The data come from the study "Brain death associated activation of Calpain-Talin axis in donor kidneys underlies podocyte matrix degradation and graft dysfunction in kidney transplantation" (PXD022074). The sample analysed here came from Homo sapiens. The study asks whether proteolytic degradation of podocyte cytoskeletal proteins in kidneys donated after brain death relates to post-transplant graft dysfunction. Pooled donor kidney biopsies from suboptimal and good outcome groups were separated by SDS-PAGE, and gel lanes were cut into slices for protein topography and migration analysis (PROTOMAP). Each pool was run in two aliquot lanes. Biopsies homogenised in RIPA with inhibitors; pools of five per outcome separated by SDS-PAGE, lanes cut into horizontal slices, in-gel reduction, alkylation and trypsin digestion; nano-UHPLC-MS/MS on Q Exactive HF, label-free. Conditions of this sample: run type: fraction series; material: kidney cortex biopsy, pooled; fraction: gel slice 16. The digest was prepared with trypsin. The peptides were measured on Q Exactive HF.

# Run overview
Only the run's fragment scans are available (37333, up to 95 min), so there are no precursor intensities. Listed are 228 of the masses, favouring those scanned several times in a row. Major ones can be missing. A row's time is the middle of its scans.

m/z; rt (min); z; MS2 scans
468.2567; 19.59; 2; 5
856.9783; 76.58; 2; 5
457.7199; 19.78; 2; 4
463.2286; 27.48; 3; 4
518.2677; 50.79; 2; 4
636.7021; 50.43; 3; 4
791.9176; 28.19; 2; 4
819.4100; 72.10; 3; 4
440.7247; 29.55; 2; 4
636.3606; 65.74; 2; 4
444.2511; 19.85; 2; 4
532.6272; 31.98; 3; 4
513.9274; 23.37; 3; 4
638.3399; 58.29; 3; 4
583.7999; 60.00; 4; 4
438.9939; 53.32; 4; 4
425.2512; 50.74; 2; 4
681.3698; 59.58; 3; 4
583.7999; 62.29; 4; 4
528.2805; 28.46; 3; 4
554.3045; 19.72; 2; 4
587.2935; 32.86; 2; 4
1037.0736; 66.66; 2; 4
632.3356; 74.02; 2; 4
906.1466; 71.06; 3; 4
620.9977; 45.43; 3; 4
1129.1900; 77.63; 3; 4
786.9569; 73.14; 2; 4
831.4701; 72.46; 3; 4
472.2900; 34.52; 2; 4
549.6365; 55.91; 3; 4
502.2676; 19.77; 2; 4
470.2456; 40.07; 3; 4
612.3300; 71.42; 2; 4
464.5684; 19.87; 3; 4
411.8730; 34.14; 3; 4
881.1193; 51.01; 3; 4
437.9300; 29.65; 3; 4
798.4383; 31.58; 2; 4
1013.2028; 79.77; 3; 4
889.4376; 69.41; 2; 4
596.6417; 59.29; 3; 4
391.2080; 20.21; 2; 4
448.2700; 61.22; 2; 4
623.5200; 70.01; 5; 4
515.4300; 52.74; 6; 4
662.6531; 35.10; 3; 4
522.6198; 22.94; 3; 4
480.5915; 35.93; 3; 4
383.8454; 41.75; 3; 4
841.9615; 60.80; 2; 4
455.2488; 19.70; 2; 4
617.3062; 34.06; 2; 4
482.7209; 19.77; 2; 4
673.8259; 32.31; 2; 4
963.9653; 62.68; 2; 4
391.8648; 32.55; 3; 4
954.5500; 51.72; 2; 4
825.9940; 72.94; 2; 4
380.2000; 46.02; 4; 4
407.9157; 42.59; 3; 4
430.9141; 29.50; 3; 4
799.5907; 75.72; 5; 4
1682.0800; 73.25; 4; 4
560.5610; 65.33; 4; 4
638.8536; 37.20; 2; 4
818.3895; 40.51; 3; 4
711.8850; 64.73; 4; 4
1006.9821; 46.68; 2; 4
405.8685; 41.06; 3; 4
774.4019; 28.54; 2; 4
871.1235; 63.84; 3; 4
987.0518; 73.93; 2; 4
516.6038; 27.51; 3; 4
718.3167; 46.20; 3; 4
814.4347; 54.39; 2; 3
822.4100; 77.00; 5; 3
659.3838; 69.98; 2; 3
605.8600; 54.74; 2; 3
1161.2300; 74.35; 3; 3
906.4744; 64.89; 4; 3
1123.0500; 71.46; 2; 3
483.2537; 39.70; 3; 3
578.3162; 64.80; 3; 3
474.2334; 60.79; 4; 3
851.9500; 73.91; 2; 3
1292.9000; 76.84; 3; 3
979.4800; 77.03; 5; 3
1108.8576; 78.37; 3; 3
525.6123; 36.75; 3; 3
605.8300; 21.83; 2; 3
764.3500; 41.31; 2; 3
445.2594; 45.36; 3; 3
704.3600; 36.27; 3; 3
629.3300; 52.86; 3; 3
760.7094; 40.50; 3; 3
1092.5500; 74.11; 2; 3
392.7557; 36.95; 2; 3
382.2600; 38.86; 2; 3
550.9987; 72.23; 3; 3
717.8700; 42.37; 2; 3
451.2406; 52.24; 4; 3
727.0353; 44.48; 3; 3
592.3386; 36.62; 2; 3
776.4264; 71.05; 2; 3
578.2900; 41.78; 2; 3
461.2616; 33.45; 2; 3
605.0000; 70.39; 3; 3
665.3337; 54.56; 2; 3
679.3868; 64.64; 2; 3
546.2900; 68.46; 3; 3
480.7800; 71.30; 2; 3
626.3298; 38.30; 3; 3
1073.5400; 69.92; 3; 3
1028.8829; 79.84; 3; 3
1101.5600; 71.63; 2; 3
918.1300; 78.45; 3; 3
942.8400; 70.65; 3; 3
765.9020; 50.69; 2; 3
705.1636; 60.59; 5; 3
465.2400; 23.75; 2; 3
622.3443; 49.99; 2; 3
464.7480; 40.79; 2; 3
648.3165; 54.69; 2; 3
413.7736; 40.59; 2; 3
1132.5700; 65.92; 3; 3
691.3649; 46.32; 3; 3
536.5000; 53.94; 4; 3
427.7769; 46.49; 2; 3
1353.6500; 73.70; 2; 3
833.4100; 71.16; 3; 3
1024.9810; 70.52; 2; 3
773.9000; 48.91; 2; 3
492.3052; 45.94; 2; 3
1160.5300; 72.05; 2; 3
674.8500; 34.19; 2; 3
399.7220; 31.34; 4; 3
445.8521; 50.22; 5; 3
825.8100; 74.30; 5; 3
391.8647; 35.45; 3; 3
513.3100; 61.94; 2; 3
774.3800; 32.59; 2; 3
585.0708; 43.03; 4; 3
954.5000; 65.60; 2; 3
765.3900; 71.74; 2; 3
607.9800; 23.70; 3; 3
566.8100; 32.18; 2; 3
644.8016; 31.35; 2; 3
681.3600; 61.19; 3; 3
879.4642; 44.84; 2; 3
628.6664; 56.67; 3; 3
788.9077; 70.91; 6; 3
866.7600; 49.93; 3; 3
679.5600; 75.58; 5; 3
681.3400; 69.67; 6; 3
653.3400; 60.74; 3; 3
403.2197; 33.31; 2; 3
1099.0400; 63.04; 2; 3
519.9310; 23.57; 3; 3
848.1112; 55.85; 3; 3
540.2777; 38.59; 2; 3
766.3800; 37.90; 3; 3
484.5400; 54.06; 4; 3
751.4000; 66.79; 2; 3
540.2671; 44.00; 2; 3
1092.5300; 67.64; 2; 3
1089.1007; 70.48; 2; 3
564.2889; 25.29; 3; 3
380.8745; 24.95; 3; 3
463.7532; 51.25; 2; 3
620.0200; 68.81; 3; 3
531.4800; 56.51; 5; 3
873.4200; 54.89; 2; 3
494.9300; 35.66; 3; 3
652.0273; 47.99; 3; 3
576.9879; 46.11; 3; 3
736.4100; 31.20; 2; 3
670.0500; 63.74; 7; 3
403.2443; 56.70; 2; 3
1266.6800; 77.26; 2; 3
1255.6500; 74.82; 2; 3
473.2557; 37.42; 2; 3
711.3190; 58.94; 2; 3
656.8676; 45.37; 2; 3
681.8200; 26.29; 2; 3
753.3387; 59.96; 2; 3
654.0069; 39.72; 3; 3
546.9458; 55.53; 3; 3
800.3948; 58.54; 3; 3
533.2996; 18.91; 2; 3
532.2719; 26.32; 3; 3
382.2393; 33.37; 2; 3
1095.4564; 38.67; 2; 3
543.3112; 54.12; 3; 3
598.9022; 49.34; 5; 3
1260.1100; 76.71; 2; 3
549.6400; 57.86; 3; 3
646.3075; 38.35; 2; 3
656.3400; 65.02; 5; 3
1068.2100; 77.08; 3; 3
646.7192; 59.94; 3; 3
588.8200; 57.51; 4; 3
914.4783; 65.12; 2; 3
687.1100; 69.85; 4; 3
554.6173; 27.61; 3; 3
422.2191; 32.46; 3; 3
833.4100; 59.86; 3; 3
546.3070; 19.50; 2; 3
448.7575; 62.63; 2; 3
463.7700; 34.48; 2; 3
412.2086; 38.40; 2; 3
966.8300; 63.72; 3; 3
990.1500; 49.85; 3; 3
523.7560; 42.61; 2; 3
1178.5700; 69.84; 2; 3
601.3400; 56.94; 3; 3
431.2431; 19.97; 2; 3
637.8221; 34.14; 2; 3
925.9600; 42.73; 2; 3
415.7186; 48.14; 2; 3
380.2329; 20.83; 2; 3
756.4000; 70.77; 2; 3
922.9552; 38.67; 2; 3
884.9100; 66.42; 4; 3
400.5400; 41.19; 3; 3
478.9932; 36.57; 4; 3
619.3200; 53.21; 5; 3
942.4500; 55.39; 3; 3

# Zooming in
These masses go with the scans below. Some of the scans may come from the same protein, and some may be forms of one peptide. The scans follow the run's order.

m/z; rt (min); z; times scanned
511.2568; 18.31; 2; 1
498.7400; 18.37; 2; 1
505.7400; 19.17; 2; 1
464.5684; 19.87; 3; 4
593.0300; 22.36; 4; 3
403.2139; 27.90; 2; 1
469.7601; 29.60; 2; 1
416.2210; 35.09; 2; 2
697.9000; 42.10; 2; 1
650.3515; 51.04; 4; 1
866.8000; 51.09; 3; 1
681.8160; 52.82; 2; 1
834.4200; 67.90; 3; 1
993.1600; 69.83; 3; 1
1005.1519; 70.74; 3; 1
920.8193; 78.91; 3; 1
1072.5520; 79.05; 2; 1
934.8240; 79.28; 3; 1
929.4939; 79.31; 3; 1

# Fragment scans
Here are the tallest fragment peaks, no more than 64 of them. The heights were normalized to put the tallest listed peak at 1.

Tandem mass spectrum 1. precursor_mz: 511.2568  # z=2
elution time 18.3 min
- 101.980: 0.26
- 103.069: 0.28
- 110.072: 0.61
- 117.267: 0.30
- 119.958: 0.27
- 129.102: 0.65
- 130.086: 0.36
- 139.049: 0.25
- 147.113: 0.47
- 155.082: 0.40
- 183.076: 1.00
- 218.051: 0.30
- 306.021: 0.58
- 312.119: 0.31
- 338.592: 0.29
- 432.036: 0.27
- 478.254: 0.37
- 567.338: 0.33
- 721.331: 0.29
Fragment ions: none made
Top hit: not identified

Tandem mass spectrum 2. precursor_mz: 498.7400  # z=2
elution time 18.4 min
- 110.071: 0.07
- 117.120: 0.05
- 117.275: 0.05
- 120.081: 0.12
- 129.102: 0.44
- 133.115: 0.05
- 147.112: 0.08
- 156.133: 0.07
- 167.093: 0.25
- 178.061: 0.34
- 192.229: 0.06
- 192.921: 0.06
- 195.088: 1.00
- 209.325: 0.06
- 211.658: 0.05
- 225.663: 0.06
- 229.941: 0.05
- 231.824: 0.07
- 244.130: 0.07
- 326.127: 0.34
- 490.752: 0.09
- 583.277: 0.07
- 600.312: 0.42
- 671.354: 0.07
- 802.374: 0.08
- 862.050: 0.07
Fragment ions: 147.112 (y1), 600.312 (y6), 671.354 (y7), 802.374 (y8), 195.088 (b2), 326.127 (b3), 129.102 (y1-H2O), 244.130 (y2-NH3), 583.277 (y6-NH3), 167.093 (a2), 110.071 (H immonium)
Top hit: GHMAPAGNNK
Probability: 0.90
Source protein: Nuclease EXOG, mitochondrial (EXOG, Q9Y2C4)

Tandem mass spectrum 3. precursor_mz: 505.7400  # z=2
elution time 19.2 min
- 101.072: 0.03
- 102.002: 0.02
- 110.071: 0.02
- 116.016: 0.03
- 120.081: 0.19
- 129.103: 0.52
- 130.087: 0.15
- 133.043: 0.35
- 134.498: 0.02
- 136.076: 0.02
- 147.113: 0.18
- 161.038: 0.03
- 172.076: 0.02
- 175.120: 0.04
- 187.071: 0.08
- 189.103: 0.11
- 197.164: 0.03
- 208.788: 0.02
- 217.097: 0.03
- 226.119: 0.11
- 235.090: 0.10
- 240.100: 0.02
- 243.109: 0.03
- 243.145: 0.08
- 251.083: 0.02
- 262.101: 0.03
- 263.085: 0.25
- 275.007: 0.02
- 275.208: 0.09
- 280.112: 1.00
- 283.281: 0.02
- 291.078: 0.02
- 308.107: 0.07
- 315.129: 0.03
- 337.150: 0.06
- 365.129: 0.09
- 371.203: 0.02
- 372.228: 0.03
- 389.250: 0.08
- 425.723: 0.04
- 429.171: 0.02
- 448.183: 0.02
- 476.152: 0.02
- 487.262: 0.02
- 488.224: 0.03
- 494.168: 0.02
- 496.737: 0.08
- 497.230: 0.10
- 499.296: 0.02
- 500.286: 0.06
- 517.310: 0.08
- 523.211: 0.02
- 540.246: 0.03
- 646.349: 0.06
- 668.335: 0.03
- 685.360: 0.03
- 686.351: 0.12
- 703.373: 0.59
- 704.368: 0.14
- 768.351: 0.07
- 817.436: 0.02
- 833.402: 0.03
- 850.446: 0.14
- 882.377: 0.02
Fragment ions: 147.113 (y1), 275.208 (y2), 389.250 (y3), 517.310 (y4), 646.349 (y5), 703.373 (y6), 850.446 (y7), 425.723 (y7²⁺), 308.107 (b2), 365.129 (b3), 494.168 (b4), 129.103 (y1-H2O), 130.087 (y1-NH3), 372.228 (y3-NH3), 499.296 (y4-H2O), 500.286 (y4-NH3), 685.360 (y6-H2O), 686.351 (y6-NH3), 133.043 (a1), 280.112 (a2), 496.737 (parent-H2O²⁺), 497.230 (parent-NH3²⁺), 187.071 (int(GE)), 243.109 (int(QN)), 243.145 (int(NK)), 315.129 (int(GEQ)), 371.203 (int(QNK)), 429.171 (int(GEQN)), 101.072 (Q immonium), 120.081 (F immonium)
Top hit: C(+57.02)FGEQNKK
Probability: 0.99
Source protein: Aminoacyl tRNA synthase complex-interacting multifunctional protein 2 (AIMP2, Q13155)

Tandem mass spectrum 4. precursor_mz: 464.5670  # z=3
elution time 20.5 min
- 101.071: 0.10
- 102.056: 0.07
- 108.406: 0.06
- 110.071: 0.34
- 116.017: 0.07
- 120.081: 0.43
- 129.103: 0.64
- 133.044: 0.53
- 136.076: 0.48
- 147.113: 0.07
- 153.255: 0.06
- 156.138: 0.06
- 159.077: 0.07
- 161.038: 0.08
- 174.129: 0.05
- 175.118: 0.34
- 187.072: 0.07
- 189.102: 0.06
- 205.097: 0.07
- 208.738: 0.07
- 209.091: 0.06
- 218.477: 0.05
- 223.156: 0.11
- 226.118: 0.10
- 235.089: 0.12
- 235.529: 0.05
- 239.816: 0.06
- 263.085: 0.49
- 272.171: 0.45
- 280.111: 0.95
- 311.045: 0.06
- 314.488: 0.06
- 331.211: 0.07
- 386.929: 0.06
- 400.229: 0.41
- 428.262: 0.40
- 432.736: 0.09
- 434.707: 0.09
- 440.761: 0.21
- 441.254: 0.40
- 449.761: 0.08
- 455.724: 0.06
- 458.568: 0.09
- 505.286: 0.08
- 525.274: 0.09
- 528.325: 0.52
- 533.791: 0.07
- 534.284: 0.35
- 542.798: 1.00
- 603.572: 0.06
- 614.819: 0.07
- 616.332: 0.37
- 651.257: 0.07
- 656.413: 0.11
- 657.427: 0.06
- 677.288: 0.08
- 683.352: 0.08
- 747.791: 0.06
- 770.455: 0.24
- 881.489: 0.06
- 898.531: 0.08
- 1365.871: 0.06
Against scan 3, the neutral mass is about 381.21 Da heavier. Moved by the same mass, divided by the ion's charge: that scan's y1 to 528.325 (y4 here), y2 to 656.413 (y5 here), y3 to 770.455 (y6 here), y4 to 898.531 (y7 here), y7²⁺ to 616.332 (y10²⁺ here).
Fragment ions: 175.118 (y1), 272.171 (y2), 400.229 (y3), 528.325 (y4), 656.413 (y5), 770.455 (y6), 898.531 (y7), 449.761 (y7²⁺), 542.798 (y9²⁺), 616.332 (y10²⁺), 881.489 (y7-NH3), 441.254 (y7-NH3²⁺), 505.286 (y8-H2O²⁺), 533.791 (y9-H2O²⁺), 534.284 (y9-NH3²⁺), 133.044 (a1), 280.111 (a2), 458.568 (parent-H2O³⁺), 159.077 (int(GE-CO)), 187.072 (int(GE)), 205.097 (int(FG)), 226.118 (int(QP)), 101.071 (Q immonium), 102.056 (E immonium), 120.081 (F immonium)
Top hit: C(+57.02)FGEQNKKQPR
Probability: 0.99
Source protein: Aminoacyl tRNA synthase complex-interacting multifunctional protein 2 (AIMP2, Q13155)

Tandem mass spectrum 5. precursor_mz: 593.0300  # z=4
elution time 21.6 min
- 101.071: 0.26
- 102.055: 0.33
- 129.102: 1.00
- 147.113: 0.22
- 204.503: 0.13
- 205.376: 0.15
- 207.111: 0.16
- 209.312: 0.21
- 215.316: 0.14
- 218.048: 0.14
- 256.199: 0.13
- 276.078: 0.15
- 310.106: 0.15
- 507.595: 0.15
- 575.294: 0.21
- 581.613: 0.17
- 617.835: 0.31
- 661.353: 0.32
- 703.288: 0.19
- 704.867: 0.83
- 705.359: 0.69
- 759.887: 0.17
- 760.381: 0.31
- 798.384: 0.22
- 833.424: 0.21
Fragment ions: none made
Top hit: not identified

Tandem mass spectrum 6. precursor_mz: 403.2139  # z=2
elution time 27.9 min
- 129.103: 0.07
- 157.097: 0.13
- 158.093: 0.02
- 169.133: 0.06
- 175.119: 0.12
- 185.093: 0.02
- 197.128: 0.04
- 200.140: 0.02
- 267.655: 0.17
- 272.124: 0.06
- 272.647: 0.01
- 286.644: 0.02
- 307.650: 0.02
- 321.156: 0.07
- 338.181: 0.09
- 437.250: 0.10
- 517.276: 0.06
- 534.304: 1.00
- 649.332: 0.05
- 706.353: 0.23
Fragment ions: 175.119 (y1), 338.181 (y2), 437.250 (y3), 534.304 (y4), 267.655 (y4²⁺), 649.332 (y5), 706.353 (y6), 157.097 (b2), 272.124 (b3), 158.093 (y1-NH3), 321.156 (y2-NH3), 517.276 (y4-NH3), 129.103 (a2), 169.133 (int(PV-CO)), 197.128 (int(PV))
Top hit: VGDPVYR
Probability: 0.99
Source protein: Mitochondrial amidoxime reducing component 2 (MTARC2, Q969Z3)

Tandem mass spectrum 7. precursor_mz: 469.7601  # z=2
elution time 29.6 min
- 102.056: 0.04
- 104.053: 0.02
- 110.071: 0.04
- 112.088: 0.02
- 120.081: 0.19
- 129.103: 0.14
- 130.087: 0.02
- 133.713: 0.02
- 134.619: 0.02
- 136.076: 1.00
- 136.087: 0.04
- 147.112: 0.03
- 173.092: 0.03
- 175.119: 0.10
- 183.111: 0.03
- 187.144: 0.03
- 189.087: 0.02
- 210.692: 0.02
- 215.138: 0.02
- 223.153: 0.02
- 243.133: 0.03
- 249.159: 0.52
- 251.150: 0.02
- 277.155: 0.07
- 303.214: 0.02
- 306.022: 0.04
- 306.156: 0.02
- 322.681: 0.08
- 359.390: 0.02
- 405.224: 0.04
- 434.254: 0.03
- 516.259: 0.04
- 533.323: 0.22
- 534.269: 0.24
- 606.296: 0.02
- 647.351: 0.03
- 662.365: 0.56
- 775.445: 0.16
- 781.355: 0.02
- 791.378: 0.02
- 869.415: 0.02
Fragment ions: 147.112 (y1), 303.214 (y2), 434.254 (y3), 533.323 (y4), 662.365 (y5), 775.445 (y6), 277.155 (b2), 129.103 (y1-H2O), 130.087 (y1-NH3), 322.681 (y5-H2O²⁺), 249.159 (a2), 215.138 (int(LE-CO)), 243.133 (int(LE)), 516.259 (int(EVMR)), 102.056 (E immonium), 104.053 (M immonium), 112.088 (R-NH3 immonium), 136.076 (Y immonium)
Top hit: YLEVMRK
Probability: 0.99
Source protein: Serine/threonine-protein phosphatase 2A activator (PTPA, Q15257)

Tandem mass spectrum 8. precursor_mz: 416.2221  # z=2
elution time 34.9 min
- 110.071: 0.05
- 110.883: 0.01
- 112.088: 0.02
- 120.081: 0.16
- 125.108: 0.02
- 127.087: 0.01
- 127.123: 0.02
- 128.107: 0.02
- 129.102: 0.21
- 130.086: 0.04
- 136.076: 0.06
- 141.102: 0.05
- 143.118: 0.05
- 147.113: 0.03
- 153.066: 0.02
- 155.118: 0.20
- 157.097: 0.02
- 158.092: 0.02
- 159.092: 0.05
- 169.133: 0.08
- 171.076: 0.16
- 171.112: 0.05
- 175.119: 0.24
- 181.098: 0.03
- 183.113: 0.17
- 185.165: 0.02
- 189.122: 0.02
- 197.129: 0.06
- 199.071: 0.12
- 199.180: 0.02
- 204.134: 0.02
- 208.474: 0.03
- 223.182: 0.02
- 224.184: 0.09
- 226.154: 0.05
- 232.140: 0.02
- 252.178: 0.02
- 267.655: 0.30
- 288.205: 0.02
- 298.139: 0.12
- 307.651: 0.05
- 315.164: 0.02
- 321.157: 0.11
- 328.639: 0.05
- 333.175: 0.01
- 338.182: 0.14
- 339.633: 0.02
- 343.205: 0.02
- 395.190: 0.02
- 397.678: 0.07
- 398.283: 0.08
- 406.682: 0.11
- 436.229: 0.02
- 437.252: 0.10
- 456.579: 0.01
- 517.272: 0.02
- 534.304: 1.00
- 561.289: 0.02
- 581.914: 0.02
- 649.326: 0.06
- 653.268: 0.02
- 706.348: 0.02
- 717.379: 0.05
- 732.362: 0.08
Against scan 6, the neutral mass is about 26.02 Da heavier. Shared peaks include that scan's y1, y2, y3, y4, y4²⁺, y5 and y6. Moved by the same mass: scan 6's b2 to 183.113, b3 to 298.139.
Fragment ions: 175.119 (y1), 338.182 (y2), 437.252 (y3), 534.304 (y4), 267.655 (y4²⁺), 649.326 (y5), 706.348 (y6), 183.113 (b2), 298.139 (b3), 395.190 (b4), 158.092 (y1-NH3), 321.157 (y2-NH3), 517.272 (y4-NH3), 155.118 (a2), 169.133 (int(PV-CO)), 197.129 (int(PV)), 112.088 (R-NH3 immonium), 136.076 (Y immonium)
Top hit: (+26.02)-VGDPVYR
Probability: 0.85
Source protein: Mitochondrial amidoxime reducing component 2 (MTARC2, Q969Z3)

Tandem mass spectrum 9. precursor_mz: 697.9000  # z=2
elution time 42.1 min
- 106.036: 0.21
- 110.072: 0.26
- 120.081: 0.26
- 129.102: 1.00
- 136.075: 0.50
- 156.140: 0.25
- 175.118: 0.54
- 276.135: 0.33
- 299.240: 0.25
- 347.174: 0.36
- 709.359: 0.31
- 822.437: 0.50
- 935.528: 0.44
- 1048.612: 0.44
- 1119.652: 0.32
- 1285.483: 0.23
Fragment ions: 175.118 (y1), 709.359 (y7), 822.437 (y8), 935.528 (y9), 1048.612 (y10), 1119.652 (y11), 276.135 (b2), 347.174 (b3), 136.075 (Y immonium)
Top hit: M(+15.99)KALILVGGYGTR
Probability: 0.90
Source protein: Mannose-1-phosphate guanylyltransferase catalytic subunit beta (GMPPB, Q9Y5P6)

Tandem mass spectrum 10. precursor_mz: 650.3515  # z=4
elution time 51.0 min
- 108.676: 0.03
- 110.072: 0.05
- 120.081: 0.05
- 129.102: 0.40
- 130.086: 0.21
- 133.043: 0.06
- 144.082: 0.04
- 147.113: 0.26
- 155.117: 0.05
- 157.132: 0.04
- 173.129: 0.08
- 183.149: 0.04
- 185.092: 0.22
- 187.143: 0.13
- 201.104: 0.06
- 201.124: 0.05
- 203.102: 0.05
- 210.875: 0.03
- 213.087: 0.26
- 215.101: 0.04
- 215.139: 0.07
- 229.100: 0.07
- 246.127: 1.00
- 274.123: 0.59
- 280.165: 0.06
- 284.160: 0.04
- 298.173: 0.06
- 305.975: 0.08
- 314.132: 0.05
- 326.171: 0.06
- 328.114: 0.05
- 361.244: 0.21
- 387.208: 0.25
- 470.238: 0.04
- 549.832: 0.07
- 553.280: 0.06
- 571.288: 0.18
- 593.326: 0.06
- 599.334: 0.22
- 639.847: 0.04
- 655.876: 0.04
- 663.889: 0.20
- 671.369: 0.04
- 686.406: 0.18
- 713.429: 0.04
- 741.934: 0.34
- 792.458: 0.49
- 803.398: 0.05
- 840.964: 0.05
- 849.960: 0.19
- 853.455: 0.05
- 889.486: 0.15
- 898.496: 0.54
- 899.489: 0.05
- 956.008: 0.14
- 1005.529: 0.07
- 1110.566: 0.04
Fragment ions: 147.113 (y1), 361.244 (y3), 686.406 (y6), 549.832 (y9²⁺), 663.889 (y11²⁺), 713.429 (y12²⁺), 741.934 (y13²⁺), 792.458 (y14²⁺), 849.960 (y15²⁺), 898.496 (y16²⁺), 599.334 (y16³⁺), 956.008 (y17²⁺), 274.123 (b2), 387.208 (b3), 803.398 (b7), 1005.529 (b18²⁺), 129.102 (y1-H2O), 130.086 (y1-NH3), 840.964 (y15-H2O²⁺), 889.486 (y16-H2O²⁺), 470.238 (b4-H2O), 571.288 (b5-H2O), 1110.566 (b20-H2O²⁺), 133.043 (a1), 246.127 (a2), 173.129 (int(TV-CO)), 185.092 (int(DP-CO)), 187.143 (int(LT-CO)), 201.124 (int(TV)), 203.102 (int(TT)), 213.087 (int(DP)), 215.101 (int(VD)), 215.139 (int(LT)), 314.132 (int(PDT)), 326.171 (int(PLD)), 328.114 (int(DPD))
Top hit: C(+57.02)ILTTVDPDTGVIDRKQPLDTLK
Probability: 0.99
Source protein: Mitochondrial amidoxime reducing component 2 (MTARC2, Q969Z3)

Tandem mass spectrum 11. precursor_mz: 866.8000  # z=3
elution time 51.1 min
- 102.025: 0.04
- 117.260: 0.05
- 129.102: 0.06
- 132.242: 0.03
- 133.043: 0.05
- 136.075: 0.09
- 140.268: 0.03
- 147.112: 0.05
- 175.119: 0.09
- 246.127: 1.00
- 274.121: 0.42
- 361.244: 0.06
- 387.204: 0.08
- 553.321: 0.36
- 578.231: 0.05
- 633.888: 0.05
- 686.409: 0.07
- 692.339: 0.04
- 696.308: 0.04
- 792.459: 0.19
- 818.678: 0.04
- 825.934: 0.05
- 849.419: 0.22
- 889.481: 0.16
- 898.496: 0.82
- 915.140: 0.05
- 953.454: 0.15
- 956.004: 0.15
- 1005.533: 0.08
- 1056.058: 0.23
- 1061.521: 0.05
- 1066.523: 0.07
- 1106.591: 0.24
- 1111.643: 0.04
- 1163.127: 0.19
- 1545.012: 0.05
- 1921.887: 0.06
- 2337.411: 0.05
The same neutral mass as scan 10, in a different charge state and at about the same time. The peaks in common include scan 10's b3, b18²⁺, y1, y3, y6, y14²⁺, y16²⁺ and y17²⁺.
Fragment ions: 147.112 (y1), 361.244 (y3), 686.409 (y6), 792.459 (y14²⁺), 898.496 (y16²⁺), 956.004 (y17²⁺), 1056.058 (y19²⁺), 1106.591 (y20²⁺), 1163.127 (y21²⁺), 274.121 (b2), 387.204 (b3), 1005.533 (b18²⁺), 129.102 (y1-H2O), 889.481 (y16-H2O²⁺), 133.043 (a1), 246.127 (a2)
Top hit: C(+57.02)ILTTVDPDTGVIDRKQPLDTLK
Probability: 0.90
Source protein: Mitochondrial amidoxime reducing component 2 (MTARC2, Q969Z3)

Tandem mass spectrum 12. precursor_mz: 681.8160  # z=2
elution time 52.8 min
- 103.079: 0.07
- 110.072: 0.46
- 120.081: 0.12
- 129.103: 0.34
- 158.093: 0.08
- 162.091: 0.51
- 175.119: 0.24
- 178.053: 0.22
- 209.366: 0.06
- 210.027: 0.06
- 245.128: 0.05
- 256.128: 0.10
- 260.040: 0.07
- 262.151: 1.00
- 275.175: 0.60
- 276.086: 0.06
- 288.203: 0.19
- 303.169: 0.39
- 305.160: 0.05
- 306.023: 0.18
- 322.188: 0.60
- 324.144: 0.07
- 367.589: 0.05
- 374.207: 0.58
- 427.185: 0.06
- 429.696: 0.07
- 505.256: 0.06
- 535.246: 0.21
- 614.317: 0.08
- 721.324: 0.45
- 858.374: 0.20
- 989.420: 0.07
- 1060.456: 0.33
Fragment ions: 175.119 (y1), 262.151 (y2), 535.246 (y5), 721.324 (y6), 858.374 (y7), 429.696 (y7²⁺), 989.420 (y8), 1060.456 (y9), 303.169 (b2), 374.207 (b3), 505.256 (b4), 158.093 (y1-NH3), 245.128 (y2-NH3), 275.175 (a2), 324.144 (int(HW)), 110.072 (H immonium)
Top hit: (+26.02)-IYAMHWGTDSR
Probability: 0.90
Source protein: Guanine nucleotide-binding protein G(I)/G(S)/G(T) subunit beta-2 (GNB2, P62879) (or a close relative)

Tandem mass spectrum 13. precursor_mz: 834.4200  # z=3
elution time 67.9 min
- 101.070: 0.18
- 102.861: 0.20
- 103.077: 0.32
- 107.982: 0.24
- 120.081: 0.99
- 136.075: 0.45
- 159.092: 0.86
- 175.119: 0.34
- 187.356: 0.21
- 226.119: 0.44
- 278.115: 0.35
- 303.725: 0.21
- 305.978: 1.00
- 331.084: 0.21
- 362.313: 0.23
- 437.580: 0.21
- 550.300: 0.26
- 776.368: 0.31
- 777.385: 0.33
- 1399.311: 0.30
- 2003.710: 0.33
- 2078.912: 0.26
Fragment ions: none made
Top hit: no reliable match

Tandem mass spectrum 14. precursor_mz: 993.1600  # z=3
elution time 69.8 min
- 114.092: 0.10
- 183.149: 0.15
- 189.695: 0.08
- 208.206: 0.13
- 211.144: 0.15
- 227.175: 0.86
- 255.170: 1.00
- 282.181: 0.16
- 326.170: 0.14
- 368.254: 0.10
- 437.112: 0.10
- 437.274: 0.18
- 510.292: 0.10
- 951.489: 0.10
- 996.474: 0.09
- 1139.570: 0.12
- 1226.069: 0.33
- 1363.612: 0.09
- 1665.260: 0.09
Fragment ions: 1226.069 (y21²⁺), 227.175 (b2)
Top hit: LLALNPDAVELFKKANAM(+15.99)LDEDEDER selected as M+2
Probability: 0.40
Close rivals: LLALN(+0.98)PDAVELFKKANAM(+15.99)LDEDEDER selected as M+1 (prob. 0.15)
Source protein: Ubiquitin-associated domain-containing protein 1 (UBAC1, Q9BSL1), if the peptide is right

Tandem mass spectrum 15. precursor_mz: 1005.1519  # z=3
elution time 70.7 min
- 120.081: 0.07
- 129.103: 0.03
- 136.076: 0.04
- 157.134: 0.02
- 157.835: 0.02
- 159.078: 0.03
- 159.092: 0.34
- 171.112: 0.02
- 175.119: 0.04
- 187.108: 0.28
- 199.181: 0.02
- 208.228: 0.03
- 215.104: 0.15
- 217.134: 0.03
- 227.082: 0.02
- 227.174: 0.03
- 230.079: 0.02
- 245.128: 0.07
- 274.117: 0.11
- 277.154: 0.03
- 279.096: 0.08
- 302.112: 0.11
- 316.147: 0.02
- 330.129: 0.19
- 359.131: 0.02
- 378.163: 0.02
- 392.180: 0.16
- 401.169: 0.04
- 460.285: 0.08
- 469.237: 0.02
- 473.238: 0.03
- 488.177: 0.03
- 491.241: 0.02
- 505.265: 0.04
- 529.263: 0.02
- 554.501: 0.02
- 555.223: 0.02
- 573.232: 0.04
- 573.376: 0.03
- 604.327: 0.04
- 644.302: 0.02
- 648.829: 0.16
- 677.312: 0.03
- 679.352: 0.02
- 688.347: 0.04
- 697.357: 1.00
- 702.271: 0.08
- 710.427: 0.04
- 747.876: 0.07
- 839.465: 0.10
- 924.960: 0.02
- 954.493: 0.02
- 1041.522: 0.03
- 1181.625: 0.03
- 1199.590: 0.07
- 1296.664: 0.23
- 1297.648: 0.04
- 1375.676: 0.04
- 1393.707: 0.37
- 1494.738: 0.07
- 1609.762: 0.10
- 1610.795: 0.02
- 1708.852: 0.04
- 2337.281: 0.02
Fragment ions: 175.119 (y1), 460.285 (y4), 573.376 (y5), 710.427 (y6), 839.465 (y7), 954.493 (y8), 1041.522 (y9), 1199.590 (y11), 1296.664 (y12), 648.829 (y12²⁺), 1393.707 (y13), 697.357 (y13²⁺), 1494.738 (y14), 747.876 (y14²⁺), 1609.762 (y15), 1708.852 (y16), 215.104 (b2), 330.129 (b3), 573.232 (b5), 702.271 (b6), 469.237 (y8-NH3²⁺), 1375.676 (y13-H2O), 688.347 (y13-H2O²⁺), 555.223 (b5-H2O), 187.108 (a2), 199.181 (int(LI-CO)), 227.174 (int(LI)), 274.117 (int(DW-CO)), 277.154 (int(YL)), 279.096 (int(DY)), 302.112 (int(DW)), 316.147 (int(VDT)), 359.131 (int(DWG)), 378.163 (int(VDY)), 392.180 (int(DYL)), 401.169 (int(GEVD)), 488.177 (int(DWGE)), 505.265 (int(DYLI)), 136.076 (Y immonium), 159.092 (W immonium)
Top hit: DVDWGEVDYLIVDTPPGTSDEHLSVVR
Probability: 0.99
Source protein: Cytosolic Fe-S cluster assembly factor NUBP1 (NUBP1, P53384)

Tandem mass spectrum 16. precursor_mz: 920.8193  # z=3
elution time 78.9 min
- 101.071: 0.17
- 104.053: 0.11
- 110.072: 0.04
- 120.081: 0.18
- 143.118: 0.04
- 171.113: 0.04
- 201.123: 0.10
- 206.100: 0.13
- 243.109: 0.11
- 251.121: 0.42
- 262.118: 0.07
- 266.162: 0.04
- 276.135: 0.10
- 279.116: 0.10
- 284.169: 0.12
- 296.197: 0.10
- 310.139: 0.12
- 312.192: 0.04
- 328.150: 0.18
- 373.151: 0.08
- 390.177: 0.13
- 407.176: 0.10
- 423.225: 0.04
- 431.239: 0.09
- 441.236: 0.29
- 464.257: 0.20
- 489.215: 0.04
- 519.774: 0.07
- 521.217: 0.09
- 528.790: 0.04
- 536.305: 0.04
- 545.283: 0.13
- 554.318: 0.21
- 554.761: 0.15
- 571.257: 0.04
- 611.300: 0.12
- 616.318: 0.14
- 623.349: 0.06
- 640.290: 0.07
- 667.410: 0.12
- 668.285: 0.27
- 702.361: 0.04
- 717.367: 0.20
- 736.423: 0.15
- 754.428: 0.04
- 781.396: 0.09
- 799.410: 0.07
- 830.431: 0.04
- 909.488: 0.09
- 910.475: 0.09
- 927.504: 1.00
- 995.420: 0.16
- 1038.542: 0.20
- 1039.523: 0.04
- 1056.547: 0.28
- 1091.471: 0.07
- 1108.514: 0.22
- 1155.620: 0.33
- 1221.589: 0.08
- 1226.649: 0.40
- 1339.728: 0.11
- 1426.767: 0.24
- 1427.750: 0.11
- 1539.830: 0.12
Fragment ions: 284.169 (y2), 431.239 (y3), 545.283 (y4), 616.318 (y5), 717.367 (y6), 927.504 (y8), 464.257 (y8²⁺), 1056.547 (y9), 1155.620 (y10), 1226.649 (y11), 1339.728 (y12), 1426.767 (y13), 1539.830 (y14), 279.116 (b2), 407.176 (b3), 521.217 (b4), 668.285 (b5), 995.420 (b8), 1108.514 (b9), 1221.589 (b10), 266.162 (y2-H2O), 909.488 (y8-H2O), 910.475 (y8-NH3), 1038.542 (y9-H2O), 1039.523 (y9-NH3), 519.774 (y9-H2O²⁺), 1091.471 (b9-NH3), 251.121 (a2), 640.290 (a5), 143.118 (int(AV-CO)), 171.113 (int(AV)), 201.123 (int(LS)), 243.109 (int(QN)), 262.118 (int(NF)), 276.135 (int(FQ)), 310.139 (int(PTE-H2O)), 312.192 (int(PLT)), 328.150 (int(PTE)), 390.177 (int(FQN)), 441.236 (int(PTEL)), 554.318 (int(PTELL)), 101.071 (Q immonium), 104.053 (M immonium), 110.072 (H immonium), 120.081 (F immonium)
Top hit: MFQNFPTELLLSLAVEPLTANFHK
Probability: 0.99
Source protein: Gamma-glutamyl hydrolase (GGH, Q92820)

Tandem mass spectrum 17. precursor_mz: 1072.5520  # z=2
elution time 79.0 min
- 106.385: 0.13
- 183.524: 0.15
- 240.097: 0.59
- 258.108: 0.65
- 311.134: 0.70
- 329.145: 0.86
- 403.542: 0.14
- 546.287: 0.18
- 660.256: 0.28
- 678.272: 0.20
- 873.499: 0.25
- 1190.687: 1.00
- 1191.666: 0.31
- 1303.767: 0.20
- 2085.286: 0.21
Fragment ions: 546.287 (y5), 873.499 (y8), 1190.687 (y11), 1303.767 (y12), 258.108 (b2), 329.145 (b3), 678.272 (b6), 240.097 (b2-H2O), 311.134 (b3-H2O), 660.256 (b6-H2O)
Top hit: (+42.01)-SQAYADYIGFILTLNEGVK
Probability: 0.40
Source protein: Serine/threonine-protein phosphatase 2A activator (PTPA, Q15257), if the peptide is right

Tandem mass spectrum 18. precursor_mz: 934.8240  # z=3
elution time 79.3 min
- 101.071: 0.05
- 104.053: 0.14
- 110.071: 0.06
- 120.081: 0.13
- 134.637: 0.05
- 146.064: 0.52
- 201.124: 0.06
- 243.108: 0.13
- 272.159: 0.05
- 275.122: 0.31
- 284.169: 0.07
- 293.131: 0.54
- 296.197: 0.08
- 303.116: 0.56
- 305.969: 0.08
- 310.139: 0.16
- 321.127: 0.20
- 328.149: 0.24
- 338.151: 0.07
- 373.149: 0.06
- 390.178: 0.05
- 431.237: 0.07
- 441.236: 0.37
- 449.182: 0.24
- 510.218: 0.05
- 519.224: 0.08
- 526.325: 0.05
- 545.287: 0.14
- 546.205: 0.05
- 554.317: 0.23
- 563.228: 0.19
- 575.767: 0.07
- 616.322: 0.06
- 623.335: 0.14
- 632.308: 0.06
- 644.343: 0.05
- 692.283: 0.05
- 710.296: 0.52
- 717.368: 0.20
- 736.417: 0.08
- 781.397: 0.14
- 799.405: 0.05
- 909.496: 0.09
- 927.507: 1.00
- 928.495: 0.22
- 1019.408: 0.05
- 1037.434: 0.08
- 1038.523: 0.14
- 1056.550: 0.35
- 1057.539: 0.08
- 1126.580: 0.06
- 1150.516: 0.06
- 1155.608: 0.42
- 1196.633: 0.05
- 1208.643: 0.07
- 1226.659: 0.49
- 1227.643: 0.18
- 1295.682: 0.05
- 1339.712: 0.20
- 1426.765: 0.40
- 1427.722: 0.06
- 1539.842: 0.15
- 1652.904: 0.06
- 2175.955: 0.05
Relative to scan 16, the neutral mass is about 42.01 Da heavier. Recurring here: scan 16's y6, y8, y9, y10, y11, y12, y13 and y14. Shifted by that mass: that scan's b2 to 321.127, b3 to 449.182, b4 to 563.228, b5 to 710.296, b8 to 1037.434.
Fragment ions: 284.169 (y2), 431.237 (y3), 545.287 (y4), 616.322 (y5), 717.368 (y6), 927.507 (y8), 1056.550 (y9), 1155.608 (y10), 1226.659 (y11), 1339.712 (y12), 1426.765 (y13), 1539.842 (y14), 1652.904 (y15), 321.127 (b2), 449.182 (b3), 563.228 (b4), 710.296 (b5), 1037.434 (b8), 1150.516 (b9), 909.496 (y8-H2O), 1038.523 (y9-H2O), 1208.643 (y11-H2O), 303.116 (b2-H2O), 546.205 (b4-NH3), 692.283 (b5-H2O), 146.064 (a1), 293.131 (a2), 201.124 (int(LS)), 243.108 (int(QN)), 272.159 (int(SLA)), 310.139 (int(PTE-H2O)), 328.149 (int(PTE)), 390.178 (int(FQN)), 441.236 (int(PTEL)), 554.317 (int(PTELL)), 644.343 (int(PLTANF)), 101.071 (Q immonium), 104.053 (M immonium), 110.071 (H immonium), 120.081 (F immonium)
Top hit: (+26.02)-M(+15.99)FQNFPTELLLSLAVEPLTANFHK
Probability: 0.85
Source protein: Gamma-glutamyl hydrolase (GGH, Q92820)

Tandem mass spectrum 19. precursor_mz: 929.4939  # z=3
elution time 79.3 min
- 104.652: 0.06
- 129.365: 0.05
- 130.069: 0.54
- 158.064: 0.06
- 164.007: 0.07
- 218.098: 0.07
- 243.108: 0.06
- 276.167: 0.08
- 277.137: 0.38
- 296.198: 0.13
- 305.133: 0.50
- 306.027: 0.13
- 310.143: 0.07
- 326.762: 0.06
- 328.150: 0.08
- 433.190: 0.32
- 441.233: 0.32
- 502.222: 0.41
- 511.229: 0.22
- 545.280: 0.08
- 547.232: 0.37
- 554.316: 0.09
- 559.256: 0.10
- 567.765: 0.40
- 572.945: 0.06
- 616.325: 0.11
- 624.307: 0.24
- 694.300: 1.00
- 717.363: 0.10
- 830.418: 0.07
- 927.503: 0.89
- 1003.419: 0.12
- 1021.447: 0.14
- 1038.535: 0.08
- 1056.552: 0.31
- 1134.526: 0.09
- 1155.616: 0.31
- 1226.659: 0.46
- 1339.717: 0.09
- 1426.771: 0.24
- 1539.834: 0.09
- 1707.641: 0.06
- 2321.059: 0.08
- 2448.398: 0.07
Relative to scan 18, this peptide measures about 15.99 Da lighter. Recurring here: that scan's y6, y8, y9, y10, y11, y12, y13 and y14. Moved by the same mass: that scan's b2 to 305.133, b3 to 433.190, b4 to 547.232, b5 to 694.300, b8 to 1021.447.
Fragment ions: 545.280 (y4), 616.325 (y5), 717.363 (y6), 927.503 (y8), 1056.552 (y9), 1155.616 (y10), 1226.659 (y11), 1339.717 (y12), 1426.771 (y13), 1539.834 (y14), 158.064 (b1), 305.133 (b2), 433.190 (b3), 547.232 (b4), 694.300 (b5), 1021.447 (b8), 1134.526 (b9), 1038.535 (y9-H2O), 1003.419 (b8-H2O), 130.069 (a1), 277.137 (a2), 243.108 (int(QN)), 328.150 (int(PTE)), 441.233 (int(PTEL)), 554.316 (int(PTELL))
Top hit: (+26.02)-MFQNFPTELLLSLAVEPLTANFHK
Probability: 0.90
Source protein: Gamma-glutamyl hydrolase (GGH, Q92820)

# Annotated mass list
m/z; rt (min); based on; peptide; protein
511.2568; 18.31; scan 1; unassigned; -
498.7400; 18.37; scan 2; GHMAPAGNNK; EXOG
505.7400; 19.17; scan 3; C(+57.02)FGEQNKK; AIMP2
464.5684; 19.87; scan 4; C(+57.02)FGEQNKKQPR; AIMP2
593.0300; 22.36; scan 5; unassigned; -
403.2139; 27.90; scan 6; VGDPVYR; MTARC2
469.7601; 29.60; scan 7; YLEVMRK; PTPA
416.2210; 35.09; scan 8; (+26.02)-VGDPVYR; MTARC2
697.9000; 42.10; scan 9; M(+15.99)KALILVGGYGTR; GMPPB
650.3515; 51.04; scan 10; C(+57.02)ILTTVDPDTGVIDRKQPLDTLK; MTARC2
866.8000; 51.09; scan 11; C(+57.02)ILTTVDPDTGVIDRKQPLDTLK; MTARC2
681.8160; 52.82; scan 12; (+26.02)-IYAMHWGTDSR; GNB2 (or a close relative)
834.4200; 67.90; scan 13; unassigned; -
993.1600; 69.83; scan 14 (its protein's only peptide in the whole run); LLALNPDAVELFKKANAM(+15.99)LDEDEDER selected as M+2 (only a guess); UBAC1, if the peptide is right (rests on one peptide)
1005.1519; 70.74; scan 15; DVDWGEVDYLIVDTPPGTSDEHLSVVR; NUBP1
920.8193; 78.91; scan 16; MFQNFPTELLLSLAVEPLTANFHK; GGH
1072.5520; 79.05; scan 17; (+42.01)-SQAYADYIGFILTLNEGVK (only a guess); PTPA, if the peptide is right
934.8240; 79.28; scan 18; (+26.02)-M(+15.99)FQNFPTELLLSLAVEPLTANFHK; GGH
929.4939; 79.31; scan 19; (+26.02)-MFQNFPTELLLSLAVEPLTANFHK; GGH

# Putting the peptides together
- Scans 3 and 4: 2 peptides of Aminoacyl tRNA synthase complex-interacting multifunctional protein 2 (AIMP2, Q13155). These scans cover residues 168-178 of its 320 residues.
- Scans 6, 8, 10 and 11: 2 peptides of Mitochondrial amidoxime reducing component 2 (MTARC2, Q969Z3). These scans cover residues 272-294 and 327-333 of its 335 residues.